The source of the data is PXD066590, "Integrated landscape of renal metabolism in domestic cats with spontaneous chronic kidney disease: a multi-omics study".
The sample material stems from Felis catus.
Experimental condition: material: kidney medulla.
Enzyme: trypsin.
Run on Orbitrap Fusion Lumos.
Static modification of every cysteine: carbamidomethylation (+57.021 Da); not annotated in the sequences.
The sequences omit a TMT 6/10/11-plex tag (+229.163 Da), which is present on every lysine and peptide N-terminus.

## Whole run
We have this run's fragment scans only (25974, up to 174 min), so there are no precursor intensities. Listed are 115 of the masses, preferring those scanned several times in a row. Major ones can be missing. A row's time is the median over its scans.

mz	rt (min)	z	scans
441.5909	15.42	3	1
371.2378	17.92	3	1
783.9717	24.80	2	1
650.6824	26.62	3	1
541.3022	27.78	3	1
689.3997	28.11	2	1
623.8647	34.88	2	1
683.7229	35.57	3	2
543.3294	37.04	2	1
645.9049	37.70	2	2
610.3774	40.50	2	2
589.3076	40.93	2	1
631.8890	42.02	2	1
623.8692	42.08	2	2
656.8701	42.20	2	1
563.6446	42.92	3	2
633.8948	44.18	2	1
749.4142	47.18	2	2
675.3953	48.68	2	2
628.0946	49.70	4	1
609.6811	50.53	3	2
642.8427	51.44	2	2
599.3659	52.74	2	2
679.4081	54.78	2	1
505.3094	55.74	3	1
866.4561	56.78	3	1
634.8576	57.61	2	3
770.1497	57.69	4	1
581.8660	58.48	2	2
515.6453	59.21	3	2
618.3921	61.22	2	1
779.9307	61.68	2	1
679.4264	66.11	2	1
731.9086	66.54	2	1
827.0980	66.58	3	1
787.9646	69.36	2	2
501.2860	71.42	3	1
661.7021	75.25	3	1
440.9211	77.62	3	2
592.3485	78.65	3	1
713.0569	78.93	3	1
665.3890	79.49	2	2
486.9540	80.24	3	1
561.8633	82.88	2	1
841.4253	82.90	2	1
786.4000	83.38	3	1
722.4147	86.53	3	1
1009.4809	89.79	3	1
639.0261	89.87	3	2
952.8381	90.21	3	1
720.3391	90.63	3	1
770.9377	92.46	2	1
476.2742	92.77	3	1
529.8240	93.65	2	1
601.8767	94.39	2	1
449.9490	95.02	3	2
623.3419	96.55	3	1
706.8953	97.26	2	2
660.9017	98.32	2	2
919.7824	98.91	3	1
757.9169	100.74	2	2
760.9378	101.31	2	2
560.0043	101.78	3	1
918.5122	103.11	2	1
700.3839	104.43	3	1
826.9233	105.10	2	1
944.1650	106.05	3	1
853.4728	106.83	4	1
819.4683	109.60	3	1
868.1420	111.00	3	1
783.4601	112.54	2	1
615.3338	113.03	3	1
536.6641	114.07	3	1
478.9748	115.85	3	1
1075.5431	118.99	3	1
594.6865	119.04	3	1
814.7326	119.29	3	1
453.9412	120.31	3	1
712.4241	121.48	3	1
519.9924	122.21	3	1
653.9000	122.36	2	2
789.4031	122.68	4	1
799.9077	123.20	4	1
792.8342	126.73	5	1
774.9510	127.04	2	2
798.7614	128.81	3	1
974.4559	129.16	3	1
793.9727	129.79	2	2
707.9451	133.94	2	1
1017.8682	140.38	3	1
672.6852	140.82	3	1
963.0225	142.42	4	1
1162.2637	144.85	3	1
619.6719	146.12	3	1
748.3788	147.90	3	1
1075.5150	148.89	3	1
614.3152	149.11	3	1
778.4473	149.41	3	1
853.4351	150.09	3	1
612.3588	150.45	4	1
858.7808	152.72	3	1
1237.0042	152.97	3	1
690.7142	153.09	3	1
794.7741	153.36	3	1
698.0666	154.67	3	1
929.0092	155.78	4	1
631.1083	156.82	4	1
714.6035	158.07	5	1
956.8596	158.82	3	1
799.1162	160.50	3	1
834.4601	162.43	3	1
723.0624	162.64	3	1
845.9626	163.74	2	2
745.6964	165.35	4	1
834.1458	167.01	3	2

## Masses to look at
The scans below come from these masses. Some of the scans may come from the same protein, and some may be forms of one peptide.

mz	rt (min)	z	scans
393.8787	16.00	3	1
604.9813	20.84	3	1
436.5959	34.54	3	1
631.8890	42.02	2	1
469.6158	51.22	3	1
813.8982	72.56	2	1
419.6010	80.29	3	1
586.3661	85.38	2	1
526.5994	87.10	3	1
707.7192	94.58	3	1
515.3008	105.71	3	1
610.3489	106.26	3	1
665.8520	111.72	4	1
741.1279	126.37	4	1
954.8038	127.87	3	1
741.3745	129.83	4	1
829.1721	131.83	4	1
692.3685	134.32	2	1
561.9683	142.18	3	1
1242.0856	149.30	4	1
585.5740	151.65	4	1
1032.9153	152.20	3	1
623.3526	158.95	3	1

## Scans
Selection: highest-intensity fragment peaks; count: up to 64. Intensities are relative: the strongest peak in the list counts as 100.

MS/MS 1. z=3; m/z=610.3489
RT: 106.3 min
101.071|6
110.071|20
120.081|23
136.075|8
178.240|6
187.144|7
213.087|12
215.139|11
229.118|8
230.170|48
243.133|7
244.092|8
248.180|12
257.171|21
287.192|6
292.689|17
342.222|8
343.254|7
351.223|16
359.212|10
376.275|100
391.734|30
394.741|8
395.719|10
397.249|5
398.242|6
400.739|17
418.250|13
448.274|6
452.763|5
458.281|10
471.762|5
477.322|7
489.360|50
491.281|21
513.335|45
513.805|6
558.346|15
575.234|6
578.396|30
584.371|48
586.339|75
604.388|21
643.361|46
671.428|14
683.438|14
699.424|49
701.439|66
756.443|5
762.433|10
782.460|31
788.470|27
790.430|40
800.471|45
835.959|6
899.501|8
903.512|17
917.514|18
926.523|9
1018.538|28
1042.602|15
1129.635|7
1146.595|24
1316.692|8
Fragment ions: 376.275: y1; 513.335: y2; 257.171: y2 2+; 584.371: y3; 292.689: y3 2+; 683.438: y4; 342.222: y4 2+; 926.523: y6; 359.212: b1; 458.281: b2; 586.339: b3; 643.361: b4; 790.430: b5; 903.512: b6; 1018.538: b7; 1146.595: b8; 1316.692: b10; 558.346: a3; 762.433: a5; 229.118: internal LD; 244.092: internal DQ; 101.071: imm Q; 110.071: imm H; 120.081: imm F; 230.170: whole tag
Peptide candidates:
1) EVQGFLDQVAHK (99%)
Protein: Large ribosomal subunit protein uL16m (MRPL16, A0ABI8AQ77)
Probable second peptide in the scan: STPAITLESPDIK (3+, m/z 610.69): 418.250: b2; 489.360: y2; 604.388: y3; 699.424: b5; 701.439: y4; 788.470: y5; 800.471: b6; 917.514: y6; 1042.602: b8; 1129.635: b9

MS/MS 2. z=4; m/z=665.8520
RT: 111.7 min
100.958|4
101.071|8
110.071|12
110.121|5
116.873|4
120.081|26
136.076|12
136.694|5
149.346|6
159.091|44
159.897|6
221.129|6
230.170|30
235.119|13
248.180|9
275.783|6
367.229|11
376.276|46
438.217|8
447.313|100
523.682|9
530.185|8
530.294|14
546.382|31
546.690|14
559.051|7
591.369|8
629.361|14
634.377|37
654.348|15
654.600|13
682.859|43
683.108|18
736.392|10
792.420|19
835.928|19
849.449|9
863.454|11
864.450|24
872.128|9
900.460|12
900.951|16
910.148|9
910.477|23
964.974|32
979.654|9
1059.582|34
Fragment ions: 376.276: y1; 447.313: y2; 546.382: y3; 367.229: b1; 530.294: b2; 629.361: b3; 792.420: b4; 849.449: b5; 1059.582: b7; 835.928: b12 2+; 900.460: b13 2+; 964.974: b14 2+; 235.119: internal PH; 110.071: imm H; 120.081: imm F; 136.076: imm Y; 159.091: imm W; 230.170: whole tag
Peptide candidates:
1) HYVYGPIPHTFEEEWVAK (99%)
Protein: Cytochrome c oxidase subunit 4 (COX4I1, A0ABI7WGZ5)

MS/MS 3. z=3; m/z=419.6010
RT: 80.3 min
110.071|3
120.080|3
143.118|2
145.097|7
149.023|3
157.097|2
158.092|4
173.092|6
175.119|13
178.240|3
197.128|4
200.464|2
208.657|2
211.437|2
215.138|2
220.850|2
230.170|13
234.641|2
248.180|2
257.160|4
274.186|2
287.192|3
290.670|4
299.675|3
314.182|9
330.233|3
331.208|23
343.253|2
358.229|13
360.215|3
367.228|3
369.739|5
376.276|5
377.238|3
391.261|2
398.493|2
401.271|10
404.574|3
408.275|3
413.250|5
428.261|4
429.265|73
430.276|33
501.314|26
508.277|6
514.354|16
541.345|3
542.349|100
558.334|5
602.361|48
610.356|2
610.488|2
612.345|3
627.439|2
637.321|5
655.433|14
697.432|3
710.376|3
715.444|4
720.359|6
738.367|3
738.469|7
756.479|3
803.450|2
Fragment ions: 175.119: y1; 274.186: y2; 331.208: y3; 430.276: y4; 501.314: y5; 602.361: y6; 715.444: y7; 287.192: b1; 358.229: b2; 429.265: b3; 542.349: b4; 655.433: b5; 756.479: b6; 158.092: y1-NH3; 257.160: y2-NH3; 314.182: y3-NH3; 413.250: y4-NH3; 697.432: y7-H2O; 738.469: b6-H2O; 330.233: a2; 401.271: a3; 514.354: a4; 627.439: a5; 145.097: internal TA-CO; 157.097: internal VG; 173.092: internal TA; 197.128: internal IT-H2O; 215.138: internal IT; 230.170: whole tag
Peptide candidates:
1) GAALITAVGVR (99%)
Protein: hexokinase (HK1, A0ABI7Y7U3)

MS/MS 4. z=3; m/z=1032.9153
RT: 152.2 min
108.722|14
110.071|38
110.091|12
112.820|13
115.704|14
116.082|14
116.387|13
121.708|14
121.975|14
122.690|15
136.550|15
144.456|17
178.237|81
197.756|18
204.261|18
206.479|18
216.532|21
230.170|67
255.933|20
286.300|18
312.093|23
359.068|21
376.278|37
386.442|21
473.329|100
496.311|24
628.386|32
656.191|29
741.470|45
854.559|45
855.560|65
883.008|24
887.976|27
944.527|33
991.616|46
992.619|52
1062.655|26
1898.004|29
Fragment ions: 376.278: y1; 473.329: y2; 628.386: b4; 741.470: b5; 854.559: b6; 991.616: b7; 496.311: b7 2+; 1062.655: b8; 110.071: imm H; 230.170: whole tag; 992.619: b7 isotope
Peptide candidates:
1) LVEGILHAPEAGWGNLVYVVNYPK (90%)
Protein: TAR DNA-binding protein 43 (TARDBP, A0ABI8AKF2)

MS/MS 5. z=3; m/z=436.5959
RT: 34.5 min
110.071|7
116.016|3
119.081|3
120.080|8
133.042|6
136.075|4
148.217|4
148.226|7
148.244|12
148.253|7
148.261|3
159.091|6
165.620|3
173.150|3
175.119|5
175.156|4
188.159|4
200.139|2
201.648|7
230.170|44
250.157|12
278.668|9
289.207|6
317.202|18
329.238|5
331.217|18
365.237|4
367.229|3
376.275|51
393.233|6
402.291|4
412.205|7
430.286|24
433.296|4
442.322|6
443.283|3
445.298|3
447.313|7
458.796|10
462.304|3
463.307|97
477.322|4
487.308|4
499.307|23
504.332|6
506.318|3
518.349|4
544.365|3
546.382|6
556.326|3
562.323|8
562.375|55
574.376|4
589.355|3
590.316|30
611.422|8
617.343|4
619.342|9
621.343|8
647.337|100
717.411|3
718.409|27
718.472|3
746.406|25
Fragment ions: 376.275: y1; 463.307: y2; 562.375: y3; 718.472: y5; 331.217: b1; 430.286: b2; 590.316: b3; 647.337: b4; 746.406: b5; 445.298: y2-H2O; 544.365: y3-H2O; 402.291: a2; 562.323: a3; 619.342: a4; 718.409: a5; 133.042: imm C(cam); 230.170: whole tag
Peptide candidates:
1) TVCGVVSK (99%)
Protein: hexokinase (HK1, A0ABI7Y7U3)

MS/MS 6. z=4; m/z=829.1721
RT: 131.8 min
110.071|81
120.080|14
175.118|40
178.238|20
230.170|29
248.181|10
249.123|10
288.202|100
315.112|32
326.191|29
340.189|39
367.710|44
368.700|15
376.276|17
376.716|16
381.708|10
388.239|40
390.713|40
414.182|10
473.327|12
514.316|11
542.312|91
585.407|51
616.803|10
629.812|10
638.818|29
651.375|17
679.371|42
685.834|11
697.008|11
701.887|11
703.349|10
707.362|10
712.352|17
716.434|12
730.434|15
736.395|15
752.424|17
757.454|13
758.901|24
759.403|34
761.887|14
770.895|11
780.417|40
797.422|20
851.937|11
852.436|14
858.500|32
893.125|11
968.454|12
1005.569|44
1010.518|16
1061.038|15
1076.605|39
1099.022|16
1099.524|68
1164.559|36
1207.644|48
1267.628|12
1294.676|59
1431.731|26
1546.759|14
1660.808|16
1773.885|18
Fragment ions: 175.118: y1; 288.202: y2; 585.407: y5; 757.454: y7; 858.500: y8; 1005.569: y9; 1076.605: y10; 1207.644: y11; 1294.676: y12; 1431.731: y13; 1546.759: y14; 1660.808: y15; 1773.885: y16; 1061.038: y19 2+; 1267.628: y23 2+; 388.239: b2; 542.312: b4; 679.371: b5; 340.189: b5 2+; 780.417: b6; 390.713: b6 2+; 770.895: b13 2+; 707.362: y13-H2O 2+; 381.708: b6-H2O 2+; 638.818: b11-H2O 2+; 712.352: b12-H2O 2+; 761.887: b13-H2O 2+; 514.316: a4; 651.375: a5; 752.424: a6; 249.123: internal TF; 315.112: internal PGC; 414.182: internal PGCV; 110.071: imm H; 120.080: imm F; 230.170: whole tag
Peptide candidates:
1) ASPGHTPGCVTFVLNDHSMAFTGDALLIR (99%)
Protein: Metallo-beta-lactamase domain-containing protein (ETHE1, A0ABI7Z1N7)

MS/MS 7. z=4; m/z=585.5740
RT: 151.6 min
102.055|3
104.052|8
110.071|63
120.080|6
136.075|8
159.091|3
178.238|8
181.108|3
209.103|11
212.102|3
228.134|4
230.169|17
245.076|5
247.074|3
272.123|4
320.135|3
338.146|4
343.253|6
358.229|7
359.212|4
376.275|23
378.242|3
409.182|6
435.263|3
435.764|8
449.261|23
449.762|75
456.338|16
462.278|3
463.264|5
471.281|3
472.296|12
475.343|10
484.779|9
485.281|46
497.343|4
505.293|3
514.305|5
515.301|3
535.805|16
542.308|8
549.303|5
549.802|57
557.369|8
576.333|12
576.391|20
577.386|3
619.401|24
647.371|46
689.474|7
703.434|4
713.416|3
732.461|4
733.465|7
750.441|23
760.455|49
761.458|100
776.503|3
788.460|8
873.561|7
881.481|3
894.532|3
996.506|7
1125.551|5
Fragment ions: 376.275: y1; 475.343: y2; 576.391: y3; 689.474: y4; 776.503: y5; 873.561: y6; 343.253: b1; 456.338: b2; 619.401: b3; 750.441: b4; 881.481: b5; 996.506: b6; 1125.551: b7; 102.055: imm E; 104.052: imm M; 136.075: imm Y; 230.169: whole tag
Peptide candidates:
1) ILYMMDEINNPSLTVK (99%)
Protein: Cytochrome c oxidase subunit 2 (MT-CO2, P48890)

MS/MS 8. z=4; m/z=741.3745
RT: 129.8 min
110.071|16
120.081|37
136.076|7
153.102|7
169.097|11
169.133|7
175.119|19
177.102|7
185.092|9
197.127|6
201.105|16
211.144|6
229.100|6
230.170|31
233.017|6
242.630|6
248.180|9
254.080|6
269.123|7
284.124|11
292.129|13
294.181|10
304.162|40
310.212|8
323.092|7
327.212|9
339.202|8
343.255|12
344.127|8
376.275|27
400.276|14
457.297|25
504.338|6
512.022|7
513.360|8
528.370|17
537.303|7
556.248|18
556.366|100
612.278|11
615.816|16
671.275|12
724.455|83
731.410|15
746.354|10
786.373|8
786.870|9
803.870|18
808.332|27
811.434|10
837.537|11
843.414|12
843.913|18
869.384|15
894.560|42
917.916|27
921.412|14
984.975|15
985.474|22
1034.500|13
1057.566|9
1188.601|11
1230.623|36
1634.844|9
Fragment ions: 175.119: y1; 304.162: y2; 556.248: y4; 671.275: y5; 808.332: y6; 921.412: y7; 1034.500: y8; 1230.623: y10; 615.816: y10 2+; 746.354: y12 2+; 803.870: y13 2+; 869.384: y14 2+; 917.916: y15 2+; 612.278: y15 3+; 400.276: b2; 457.297: b3; 556.366: b4; 724.455: b6; 837.537: b7; 894.560: b8; 528.370: a4; 169.097: internal PA; 169.133: internal VP-CO; 185.092: internal SP; 197.127: internal VP; 201.105: internal PM-CO; 229.100: internal PM; 292.129: internal GFS; 310.212: internal PVL; 339.202: internal PALG; 344.127: internal PMN(deam); 110.071: imm H; 120.081: imm F; 230.170: whole tag
Peptide candidates:
1) AVGVPALGFSPMN(deam)CTPVLLHDHDER (99%)
Protein: N-acyl-aliphatic-L-amino acid amidohydrolase (GFUS, A0ABI8A0W7)

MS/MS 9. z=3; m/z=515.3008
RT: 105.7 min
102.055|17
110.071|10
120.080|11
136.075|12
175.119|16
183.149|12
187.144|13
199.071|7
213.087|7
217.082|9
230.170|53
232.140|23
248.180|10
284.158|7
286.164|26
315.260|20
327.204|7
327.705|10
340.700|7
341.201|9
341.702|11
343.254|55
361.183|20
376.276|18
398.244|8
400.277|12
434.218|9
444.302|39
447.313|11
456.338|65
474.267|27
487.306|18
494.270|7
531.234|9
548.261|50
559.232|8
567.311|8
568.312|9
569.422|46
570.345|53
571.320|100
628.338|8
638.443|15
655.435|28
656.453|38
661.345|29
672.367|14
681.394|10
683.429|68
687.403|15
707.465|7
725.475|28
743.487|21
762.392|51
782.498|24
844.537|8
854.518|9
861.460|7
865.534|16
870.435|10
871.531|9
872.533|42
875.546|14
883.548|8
Fragment ions: 175.119: y1; 232.140: y2; 361.183: y3; 474.267: y4; 571.320: y5; 286.164: y5 2+; 672.367: y6; 343.254: b1; 456.338: b2; 569.422: b3; 656.453: b4; 743.487: b5; 872.533: b6; 870.435: y8-H2O; 638.443: b4-H2O; 725.475: b5-H2O; 854.518: b6-H2O; 315.260: a1; 844.537: a6; 199.071: internal SE-H2O; 217.082: internal SE; 102.055: imm E; 230.170: whole tag
Peptide candidates:
1) LLLSSETPIEGR (99%)
Protein: Adipocyte plasma membrane-associated protein (APMAP, A0ABI7VY13)

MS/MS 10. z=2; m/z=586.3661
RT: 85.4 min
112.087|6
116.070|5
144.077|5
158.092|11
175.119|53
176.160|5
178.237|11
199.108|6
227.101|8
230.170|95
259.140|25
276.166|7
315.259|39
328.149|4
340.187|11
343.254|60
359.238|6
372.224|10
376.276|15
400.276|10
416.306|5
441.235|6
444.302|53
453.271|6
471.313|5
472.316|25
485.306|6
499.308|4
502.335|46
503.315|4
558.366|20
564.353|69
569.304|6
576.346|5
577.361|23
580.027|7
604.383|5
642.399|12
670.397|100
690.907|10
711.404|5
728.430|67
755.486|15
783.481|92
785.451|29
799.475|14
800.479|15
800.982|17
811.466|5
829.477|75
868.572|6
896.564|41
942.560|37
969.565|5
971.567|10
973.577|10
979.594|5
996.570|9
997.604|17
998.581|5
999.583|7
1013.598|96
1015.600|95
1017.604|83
Fragment ions: 175.119: y1; 276.166: y2; 502.335: y4; 728.430: y6; 829.477: y7; 343.254: b1; 444.302: b2; 670.397: b4; 783.481: b5; 896.564: b6; 997.604: b7; 158.092: y1-NH3; 259.140: y2-NH3; 372.224: y3-NH3; 485.306: y4-NH3; 711.404: y6-NH3; 811.466: y7-H2O; 979.594: b7-H2O; 315.259: a1; 416.306: a2; 642.399: a4; 755.486: a5; 868.572: a6; 577.361: parent-H2O 2+; 199.108: internal TP; 227.101: internal PE; 328.149: internal TPE; 340.187: internal PEL; 441.235: internal TPEL; 453.271: internal PELL; 112.087: imm R-NH3; 230.170: whole tag
Peptide candidates:
1) ITPELLTR (99%)
Protein: hexokinase (HK1, A0ABI7Y7U3)

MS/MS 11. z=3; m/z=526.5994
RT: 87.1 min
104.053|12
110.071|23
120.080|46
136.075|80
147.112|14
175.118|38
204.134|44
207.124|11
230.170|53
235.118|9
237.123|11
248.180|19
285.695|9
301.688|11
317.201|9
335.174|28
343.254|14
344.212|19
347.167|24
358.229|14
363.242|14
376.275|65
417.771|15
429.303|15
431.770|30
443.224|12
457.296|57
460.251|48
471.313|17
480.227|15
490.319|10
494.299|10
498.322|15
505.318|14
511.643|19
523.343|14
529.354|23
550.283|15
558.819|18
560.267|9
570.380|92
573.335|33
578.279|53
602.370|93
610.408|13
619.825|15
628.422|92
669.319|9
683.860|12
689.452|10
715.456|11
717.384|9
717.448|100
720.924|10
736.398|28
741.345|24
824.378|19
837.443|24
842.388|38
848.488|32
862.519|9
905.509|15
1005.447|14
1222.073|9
Fragment ions: 175.118: y1; 347.167: y3; 460.251: y4; 573.335: y5; 736.398: y6; 837.443: y7; 317.201: b1; 578.279: b3; 741.345: b4; 842.388: b5; 1005.447: b6; 443.224: y4-NH3; 560.267: b3-H2O; 824.378: b5-H2O; 550.283: a3; 136.075: imm Y; 230.170: whole tag
Peptide candidates:
1) SCTYTYLLGDR (99%)
Protein: Metallo-beta-lactamase domain-containing protein (ETHE1, A0ABI7Z1N7)

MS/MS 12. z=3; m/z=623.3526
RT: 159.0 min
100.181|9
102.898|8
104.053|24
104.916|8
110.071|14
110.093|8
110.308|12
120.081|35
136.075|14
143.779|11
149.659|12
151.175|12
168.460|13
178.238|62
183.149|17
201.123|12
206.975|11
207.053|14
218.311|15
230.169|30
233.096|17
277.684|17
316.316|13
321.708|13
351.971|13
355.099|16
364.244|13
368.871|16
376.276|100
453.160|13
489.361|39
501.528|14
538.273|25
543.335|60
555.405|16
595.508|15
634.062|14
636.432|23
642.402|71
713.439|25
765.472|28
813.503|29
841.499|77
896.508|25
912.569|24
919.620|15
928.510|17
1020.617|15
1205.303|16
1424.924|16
Fragment ions: 376.276: y1; 489.361: y2; 636.432: y3; 765.472: y4; 896.508: y5; 543.335: b3; 642.402: b4; 713.439: b5; 841.499: b6; 813.503: a6; 104.053: imm M; 120.081: imm F; 230.169: whole tag
Peptide candidates:
1) AELVAQMMEFIK (99%)
Protein: Maestro heat like repeat family member 1 (MROH1, A0ABI7VTE4)

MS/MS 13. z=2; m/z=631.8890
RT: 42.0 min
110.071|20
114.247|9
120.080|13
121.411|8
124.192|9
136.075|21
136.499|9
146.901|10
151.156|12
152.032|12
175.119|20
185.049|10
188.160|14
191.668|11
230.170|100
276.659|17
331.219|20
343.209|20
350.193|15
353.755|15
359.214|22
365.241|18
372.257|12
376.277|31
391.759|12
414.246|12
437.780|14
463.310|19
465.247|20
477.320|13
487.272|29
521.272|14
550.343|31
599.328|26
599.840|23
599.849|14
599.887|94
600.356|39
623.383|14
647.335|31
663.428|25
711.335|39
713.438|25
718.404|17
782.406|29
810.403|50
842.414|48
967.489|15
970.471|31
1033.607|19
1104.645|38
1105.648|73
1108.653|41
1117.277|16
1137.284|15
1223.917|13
Fragment ions: 376.277: y1; 463.310: y2; 550.343: y3; 663.428: y4; 359.214: b1; 487.272: b2; 600.356: b3; 713.438: b4; 331.219: a1; 623.383: parent-NH3 2+; 230.170: whole tag
Peptide candidates:
1) EQLLSSK (95%)
Protein: PDZ domain-containing protein (USH1C, A0ABI7XVH8)

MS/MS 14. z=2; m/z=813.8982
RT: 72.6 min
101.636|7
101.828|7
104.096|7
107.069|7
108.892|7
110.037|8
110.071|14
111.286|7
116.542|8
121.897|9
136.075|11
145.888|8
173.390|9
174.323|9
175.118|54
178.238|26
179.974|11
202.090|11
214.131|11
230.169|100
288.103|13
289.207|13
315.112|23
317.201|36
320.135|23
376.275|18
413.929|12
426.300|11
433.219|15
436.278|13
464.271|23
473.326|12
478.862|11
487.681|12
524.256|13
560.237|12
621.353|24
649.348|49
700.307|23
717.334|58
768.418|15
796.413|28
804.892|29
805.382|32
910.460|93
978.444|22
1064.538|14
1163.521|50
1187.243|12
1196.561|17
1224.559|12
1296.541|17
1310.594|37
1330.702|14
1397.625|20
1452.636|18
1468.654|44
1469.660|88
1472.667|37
Fragment ions: 175.118: y1; 717.334: y6; 978.444: y8; 1163.521: y10; 1310.594: y11; 317.201: b1; 464.271: b2; 649.348: b4; 796.413: b5; 910.460: b6; 1064.538: b8; 1224.559: b9; 700.307: y6-NH3; 289.207: a1; 436.278: a2; 621.353: a4; 768.418: a5; 1196.561: a9; 804.892: parent-H2O 2+; 805.382: parent-NH3 2+; 315.112: internal PGC; 230.169: whole tag
Peptide candidates:
1) SFGQFNPGCVER (99%)
Protein: RNA-binding protein 47 (RBM47, A0ABI7YPA3)

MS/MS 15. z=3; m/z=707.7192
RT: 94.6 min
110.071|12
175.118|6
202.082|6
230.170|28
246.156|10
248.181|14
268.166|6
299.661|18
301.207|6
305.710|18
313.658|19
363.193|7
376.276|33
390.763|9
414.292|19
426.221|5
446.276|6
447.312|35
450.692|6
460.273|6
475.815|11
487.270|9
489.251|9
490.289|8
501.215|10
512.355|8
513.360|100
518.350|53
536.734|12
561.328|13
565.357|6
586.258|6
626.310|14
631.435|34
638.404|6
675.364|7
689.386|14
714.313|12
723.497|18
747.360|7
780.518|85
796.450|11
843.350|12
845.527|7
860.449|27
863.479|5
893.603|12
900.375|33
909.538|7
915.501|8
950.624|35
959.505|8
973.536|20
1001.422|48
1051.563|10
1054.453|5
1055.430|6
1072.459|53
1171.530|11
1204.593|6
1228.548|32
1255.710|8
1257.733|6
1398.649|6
Fragment ions: 175.118: y1; 426.221: y3; 586.258: y4; 714.313: y5; 843.350: y6; 900.375: y7; 450.692: y7 2+; 1001.422: y8; 501.215: y8 2+; 1072.459: y9; 536.734: y9 2+; 1171.530: y10; 1228.548: y11; 1398.649: y13; 301.207: b1; 414.292: b2; 513.360: b3; 723.497: b5; 780.518: b6; 893.603: b7; 950.624: b8; 1054.453: y9-H2O; 1055.430: y9-NH3; 268.166: internal PLG; 110.071: imm H; 230.170: whole tag
Peptide candidates:
1) ALVPLGIGVATGEQCHNR (99%)
Protein: L-fuconate dehydratase (ENOSF1, A0ABI7WES6)

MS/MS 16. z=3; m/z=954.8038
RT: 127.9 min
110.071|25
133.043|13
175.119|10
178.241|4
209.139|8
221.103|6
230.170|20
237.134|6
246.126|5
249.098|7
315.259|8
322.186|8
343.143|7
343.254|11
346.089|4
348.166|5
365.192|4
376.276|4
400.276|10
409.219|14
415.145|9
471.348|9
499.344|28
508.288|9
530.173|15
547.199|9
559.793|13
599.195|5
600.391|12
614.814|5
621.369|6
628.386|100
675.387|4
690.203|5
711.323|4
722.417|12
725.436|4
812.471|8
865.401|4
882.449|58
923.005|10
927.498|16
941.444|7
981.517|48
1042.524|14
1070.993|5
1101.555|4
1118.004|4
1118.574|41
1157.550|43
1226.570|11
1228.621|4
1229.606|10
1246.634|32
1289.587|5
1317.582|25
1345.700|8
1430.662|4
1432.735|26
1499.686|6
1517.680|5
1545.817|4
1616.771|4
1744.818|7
Fragment ions: 175.119: y1; 322.186: y2; 409.219: y3; 508.288: y4; 621.369: y5; 722.417: y6; 882.449: y7; 981.517: y8; 1118.574: y9; 559.793: y9 2+; 1246.634: y10; 1345.700: y11; 1432.735: y12; 1545.817: y13; 1118.004: y19 2+; 343.254: b1; 400.276: b2; 499.344: b3; 628.386: b4; 725.436: b5; 812.471: b6; 927.498: b7; 1042.524: b8; 1157.550: b9; 1317.582: b10; 1430.662: b11; 1616.771: b13; 1744.818: b14; 941.444: b15 2+; 1070.993: b17 2+; 1101.555: y9-NH3; 1228.621: y10-H2O; 1229.606: y10-NH3; 614.814: y10-H2O 2+; 1499.686: b12-H2O; 315.259: a1; 471.348: a3; 600.391: a4; 1289.587: a10; 209.139: internal HV-CO; 237.134: internal HV; 346.089: internal DDD; 365.192: internal VQH; 415.145: internal PSDD; 530.173: internal PSDDD; 690.203: internal PSDDDC; 110.071: imm H; 133.043: imm C(cam); 230.170: whole tag
Peptide candidates:
1) LGVEPSDDDCISVQHVCTIVSFR (99%)
Protein: hexokinase (HK1, A0ABI7Y7U3)

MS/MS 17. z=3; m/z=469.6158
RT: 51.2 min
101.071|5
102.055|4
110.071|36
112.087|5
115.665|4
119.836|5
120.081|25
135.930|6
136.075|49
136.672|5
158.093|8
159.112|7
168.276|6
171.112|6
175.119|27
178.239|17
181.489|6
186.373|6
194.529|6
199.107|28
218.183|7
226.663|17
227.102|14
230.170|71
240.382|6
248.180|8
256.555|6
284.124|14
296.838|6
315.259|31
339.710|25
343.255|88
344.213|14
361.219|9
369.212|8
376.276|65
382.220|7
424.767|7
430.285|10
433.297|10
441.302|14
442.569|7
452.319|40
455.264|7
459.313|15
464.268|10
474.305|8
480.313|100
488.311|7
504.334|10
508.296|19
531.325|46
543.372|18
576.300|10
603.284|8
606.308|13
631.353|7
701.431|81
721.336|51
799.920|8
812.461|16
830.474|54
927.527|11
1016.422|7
Fragment ions: 175.119: y1; 361.219: y3; 474.305: y4; 531.325: y5; 701.431: y7; 830.474: y8; 927.527: y9; 464.268: y9 2+; 343.255: b1; 480.313: b2; 382.220: b5 2+; 158.093: y1-NH3; 812.461: y8-H2O; 455.264: y9-H2O 2+; 315.259: a1; 452.319: a2; 171.112: internal GL; 199.107: internal PE-CO; 227.102: internal PE; 284.124: internal PEG; 102.055: imm E; 110.071: imm H; 112.087: imm R-NH3; 230.170: whole tag
Peptide candidates:
1) LHPEGLGLSVR (99%)
Protein: PDZ domain-containing protein (USH1C, A0ABI7XVH8)

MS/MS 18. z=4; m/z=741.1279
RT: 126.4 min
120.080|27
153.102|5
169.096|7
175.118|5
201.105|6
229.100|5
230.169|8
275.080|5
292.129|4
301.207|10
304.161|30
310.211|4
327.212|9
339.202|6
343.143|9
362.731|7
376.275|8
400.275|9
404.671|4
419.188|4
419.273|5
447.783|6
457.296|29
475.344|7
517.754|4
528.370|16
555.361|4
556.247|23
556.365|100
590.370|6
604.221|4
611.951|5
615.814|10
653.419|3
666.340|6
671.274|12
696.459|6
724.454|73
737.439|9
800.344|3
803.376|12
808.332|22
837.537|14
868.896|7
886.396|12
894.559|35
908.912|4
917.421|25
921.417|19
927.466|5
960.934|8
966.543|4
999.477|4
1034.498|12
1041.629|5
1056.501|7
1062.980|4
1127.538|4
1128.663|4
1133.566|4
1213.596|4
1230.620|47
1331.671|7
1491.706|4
Against scan 8, this peptide measures about 0.99 Da lighter. Recurring here: scan 8's y2, y4, y5, y6, y7, y8, y10 and y10 2+. Shifted by that mass, divided by the ion's charge: scan 8's y13 2+ to 803.376, y14 2+ to 868.896, y15 2+ to 917.421, y15 3+ to 611.951.
Fragment ions: 175.118: y1; 304.161: y2; 419.188: y3; 556.247: y4; 671.274: y5; 808.332: y6; 404.671: y6 2+; 921.417: y7; 1034.498: y8; 517.754: y8 2+; 1133.566: y9; 1230.620: y10; 615.814: y10 2+; 1331.671: y11; 666.340: y11 2+; 1491.706: y12; 803.376: y13 2+; 868.896: y14 2+; 917.421: y15 2+; 611.951: y15 3+; 960.934: y16 2+; 1062.980: y18 2+; 301.207: b1; 400.275: b2; 457.296: b3; 556.365: b4; 653.419: b5; 724.454: b6; 837.537: b7; 894.559: b8; 1041.629: b9; 1128.663: b10; 1213.596: y10-NH3; 908.912: y15-NH3 2+; 528.370: a4; 696.459: a6; 169.096: internal PA; 201.105: internal PM-CO; 229.100: internal PM; 275.080: internal NC; 292.129: internal GFS; 310.211: internal PVL; 339.202: internal PALG; 343.143: internal PMN; 604.221: internal PMNCT; 120.080: imm F; 230.169: whole tag
Peptide candidates:
1) AVGVPALGFSPMNCTPVLLHDHDER (99%)
Protein: N-acyl-aliphatic-L-amino acid amidohydrolase (GFUS, A0ABI8A0W7)

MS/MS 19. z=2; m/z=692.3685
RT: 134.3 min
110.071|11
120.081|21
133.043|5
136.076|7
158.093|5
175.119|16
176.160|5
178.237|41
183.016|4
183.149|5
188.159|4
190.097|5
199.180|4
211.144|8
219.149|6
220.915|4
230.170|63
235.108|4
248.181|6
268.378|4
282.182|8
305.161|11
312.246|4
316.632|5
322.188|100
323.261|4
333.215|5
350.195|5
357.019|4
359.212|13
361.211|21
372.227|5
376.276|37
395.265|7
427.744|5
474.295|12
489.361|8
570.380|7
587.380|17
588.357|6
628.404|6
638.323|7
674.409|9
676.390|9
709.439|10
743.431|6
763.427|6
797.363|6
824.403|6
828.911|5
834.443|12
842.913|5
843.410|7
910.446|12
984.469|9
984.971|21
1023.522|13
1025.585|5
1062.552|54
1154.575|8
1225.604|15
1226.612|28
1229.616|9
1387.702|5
Fragment ions: 175.119: y1; 322.188: y2; 797.363: y6; 910.446: y7; 1023.522: y8; 361.211: b1; 474.295: b2; 587.380: b3; 674.409: b4; 834.443: b5; 1062.552: b7; 158.093: y1-NH3; 305.161: y2-NH3; 333.215: a1; 120.081: imm F; 133.043: imm C(cam); 230.170: whole tag
Peptide candidates:
1) MLLSCIDFR (99%)
Protein: L-fuconate dehydratase (ENOSF1, A0ABI7WES6)

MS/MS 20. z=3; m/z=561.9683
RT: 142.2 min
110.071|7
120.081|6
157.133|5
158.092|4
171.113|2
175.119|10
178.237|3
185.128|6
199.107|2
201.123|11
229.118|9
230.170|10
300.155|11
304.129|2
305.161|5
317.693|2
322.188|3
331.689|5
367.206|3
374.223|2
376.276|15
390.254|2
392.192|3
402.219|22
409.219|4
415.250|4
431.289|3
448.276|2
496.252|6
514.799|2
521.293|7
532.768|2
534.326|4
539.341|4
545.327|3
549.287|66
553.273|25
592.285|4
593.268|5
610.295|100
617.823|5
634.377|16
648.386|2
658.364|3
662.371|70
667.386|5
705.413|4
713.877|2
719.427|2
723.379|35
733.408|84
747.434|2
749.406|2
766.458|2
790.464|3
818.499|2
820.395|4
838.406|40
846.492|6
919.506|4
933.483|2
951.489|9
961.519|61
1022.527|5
Fragment ions: 175.119: y1; 322.188: y2; 409.219: y3; 496.252: y4; 553.273: y5; 610.295: y6; 723.379: y7; 838.406: y8; 951.489: y9; 1022.527: y10; 402.219: b2; 549.287: b3; 662.371: b4; 733.408: b5; 846.492: b6; 961.519: b7; 158.092: y1-NH3; 305.161: y2-NH3; 392.192: y3-NH3; 592.285: y6-H2O; 593.268: y6-NH3; 820.395: y8-H2O; 933.483: y9-H2O; 374.223: a2; 521.293: a3; 634.377: a4; 705.413: a5; 818.499: a6; 157.133: internal IA-CO; 171.113: internal LG; 185.128: internal IA; 201.123: internal LD-CO; 229.118: internal LD; 300.155: internal ALD; 120.081: imm F; 230.170: whole tag
Peptide candidates:
1) GDFIALDLGGSSFR (99%)
Protein: hexokinase (HK1, A0ABI7Y7U3)

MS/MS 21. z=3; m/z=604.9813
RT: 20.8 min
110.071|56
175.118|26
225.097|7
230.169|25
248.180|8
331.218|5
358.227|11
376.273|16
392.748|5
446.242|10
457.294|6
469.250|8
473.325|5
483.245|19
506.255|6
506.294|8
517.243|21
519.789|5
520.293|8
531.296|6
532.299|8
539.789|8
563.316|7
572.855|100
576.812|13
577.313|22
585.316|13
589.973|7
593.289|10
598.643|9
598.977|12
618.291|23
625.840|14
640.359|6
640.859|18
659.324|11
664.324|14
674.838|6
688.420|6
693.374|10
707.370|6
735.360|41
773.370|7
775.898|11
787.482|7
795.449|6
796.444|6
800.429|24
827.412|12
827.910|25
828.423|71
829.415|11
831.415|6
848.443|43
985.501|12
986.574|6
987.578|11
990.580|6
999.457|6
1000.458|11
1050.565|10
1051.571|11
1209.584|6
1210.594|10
Fragment ions: 175.118: y1; 506.255: y4; 593.289: y5; 664.324: y6; 735.360: y7; 848.443: y8; 985.501: y9; 517.243: b3; 618.291: b4; 828.423: b6; 483.245: b7 2+; 539.789: b8 2+; 831.415: y8-NH3; 800.429: a6; 598.977: parent-H2O 3+; 110.071: imm H; 230.169: whole tag
Peptide candidates:
1) GDDTPLHLAASHGHR (99%)
Protein: Scaffold protein ILK (ILK, A0ABI7Z7G9)

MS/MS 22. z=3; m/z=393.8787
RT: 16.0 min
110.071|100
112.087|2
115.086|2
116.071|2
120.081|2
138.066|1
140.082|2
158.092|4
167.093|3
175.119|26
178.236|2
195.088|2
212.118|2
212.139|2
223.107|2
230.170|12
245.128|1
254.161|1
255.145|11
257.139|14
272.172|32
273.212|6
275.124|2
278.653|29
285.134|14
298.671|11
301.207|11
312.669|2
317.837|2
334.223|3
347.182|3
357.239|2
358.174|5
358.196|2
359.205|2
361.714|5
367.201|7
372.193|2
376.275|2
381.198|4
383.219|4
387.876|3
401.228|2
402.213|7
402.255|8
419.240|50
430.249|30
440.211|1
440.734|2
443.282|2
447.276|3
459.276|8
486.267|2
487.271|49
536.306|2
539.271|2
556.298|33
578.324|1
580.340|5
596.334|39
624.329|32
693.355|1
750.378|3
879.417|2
Fragment ions: 175.119: y1; 272.172: y2; 419.240: y3; 556.298: y4; 278.653: y4 2+; 693.355: y5; 347.182: y5 2+; 750.378: y6; 879.417: y7; 440.211: y7 2+; 301.207: b1; 430.249: b2; 487.271: b3; 624.329: b4; 312.669: b4 2+; 381.198: b5 2+; 158.092: y1-NH3; 254.161: y2-H2O; 255.145: y2-NH3; 401.228: y3-H2O; 402.213: y3-NH3; 539.271: y4-NH3; 372.193: b5-H2O 2+; 273.212: a1; 402.255: a2; 459.276: a3; 596.334: a4; 387.876: parent-H2O 3+; 167.093: internal GH-CO; 195.088: internal GH; 245.128: internal FP; 257.139: internal HF-CO; 275.124: internal HH; 285.134: internal HF; 110.071: imm H; 112.087: imm R-NH3; 120.081: imm F; 230.170: whole tag
Peptide candidates:
1) AEGHHFPR (99%)
Protein: N-acyl-aliphatic-L-amino acid amidohydrolase (GFUS, A0ABI8A0W7)

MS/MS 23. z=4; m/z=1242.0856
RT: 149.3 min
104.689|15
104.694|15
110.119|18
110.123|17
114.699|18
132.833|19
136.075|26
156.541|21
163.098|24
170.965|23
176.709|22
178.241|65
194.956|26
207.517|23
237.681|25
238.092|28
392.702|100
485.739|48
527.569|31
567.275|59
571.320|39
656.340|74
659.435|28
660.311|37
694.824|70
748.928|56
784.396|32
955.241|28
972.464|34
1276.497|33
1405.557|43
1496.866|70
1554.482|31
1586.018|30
Fragment ions: 571.320: y5; 1496.866: y11; 748.928: y11 2+; 656.340: b4; 784.396: b5; 392.702: b5 2+; 485.739: b6 2+; 567.275: b7 2+; 660.311: b8 2+; 694.824: b9-H2O 2+; 136.075: imm Y
Peptide candidates:
1) TMGHQWYWSYEYTDYEDLNFDSYMIPTQELKPGELR picked at isotope +1 (55%)
2) TMGHQWYWSYEYTDYEDLN(deam)FDSYMIPTQELKPGELR (5%)
Protein: Cytochrome c oxidase subunit 2 (MT-CO2, P48890), if the peptide is right

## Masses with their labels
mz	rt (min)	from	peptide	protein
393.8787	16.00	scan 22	AEGHHFPR	GFUS
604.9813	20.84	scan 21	GDDTPLHLAASHGHR	ILK
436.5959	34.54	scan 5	TVCGVVSK	HK1
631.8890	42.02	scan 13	EQLLSSK	USH1C
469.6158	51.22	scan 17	LHPEGLGLSVR	USH1C
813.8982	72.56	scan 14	SFGQFNPGCVER	RBM47
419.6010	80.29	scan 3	GAALITAVGVR	HK1
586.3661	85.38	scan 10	ITPELLTR	HK1
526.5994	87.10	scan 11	SCTYTYLLGDR	ETHE1
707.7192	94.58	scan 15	ALVPLGIGVATGEQCHNR	ENOSF1
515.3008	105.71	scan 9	LLLSSETPIEGR	APMAP
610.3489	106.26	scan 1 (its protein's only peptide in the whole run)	EVQGFLDQVAHK	MRPL16 (rests on one peptide)
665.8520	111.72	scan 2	HYVYGPIPHTFEEEWVAK	COX4I1
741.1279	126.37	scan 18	AVGVPALGFSPMNCTPVLLHDHDER	GFUS
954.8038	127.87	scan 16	LGVEPSDDDCISVQHVCTIVSFR	HK1
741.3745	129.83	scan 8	AVGVPALGFSPMN(deam)CTPVLLHDHDER	GFUS
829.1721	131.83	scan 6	ASPGHTPGCVTFVLNDHSMAFTGDALLIR	ETHE1
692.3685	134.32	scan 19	MLLSCIDFR	ENOSF1
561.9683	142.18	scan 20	GDFIALDLGGSSFR	HK1
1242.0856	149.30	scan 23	TMGHQWYWSYEYTDYEDLNFDSYMIPTQELKPGELR picked at isotope +1 (uncertain)	MT-CO2, if the peptide is right
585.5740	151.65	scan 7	ILYMMDEINNPSLTVK	MT-CO2
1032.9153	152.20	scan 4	LVEGILHAPEAGWGNLVYVVNYPK	TARDBP
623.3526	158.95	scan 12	AELVAQMMEFIK	MROH1

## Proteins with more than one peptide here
- Scans 3, 5, 10, 16 and 20: 5 peptides of hexokinase (HK1, A0ABI7Y7U3). These scans cover residues 217-230, 463-470, 498-520, 960-967 and 1039-1049 of its 1056 residues.
- Scans 6 and 11: 2 peptides of Metallo-beta-lactamase domain-containing protein (ETHE1, A0ABI7Z1N7). These scans cover residues 33-43 and 131-159 of its 254 residues.
- Scans 8, 18 and 22: 2 peptides of N-acyl-aliphatic-L-amino acid amidohydrolase (GFUS, A0ABI8A0W7). These scans cover residues 180-187 and 404-428 of its 458 residues.
- Scans 13 and 17: 2 peptides of PDZ domain-containing protein (USH1C, A0ABI7XVH8). These scans cover residues 93-103 and 382-388 of its 608 residues.
- Scans 15 and 19: 2 peptides of L-fuconate dehydratase (ENOSF1, A0ABI7WES6). These scans cover residues 145-153 and 293-310 of its 443 residues.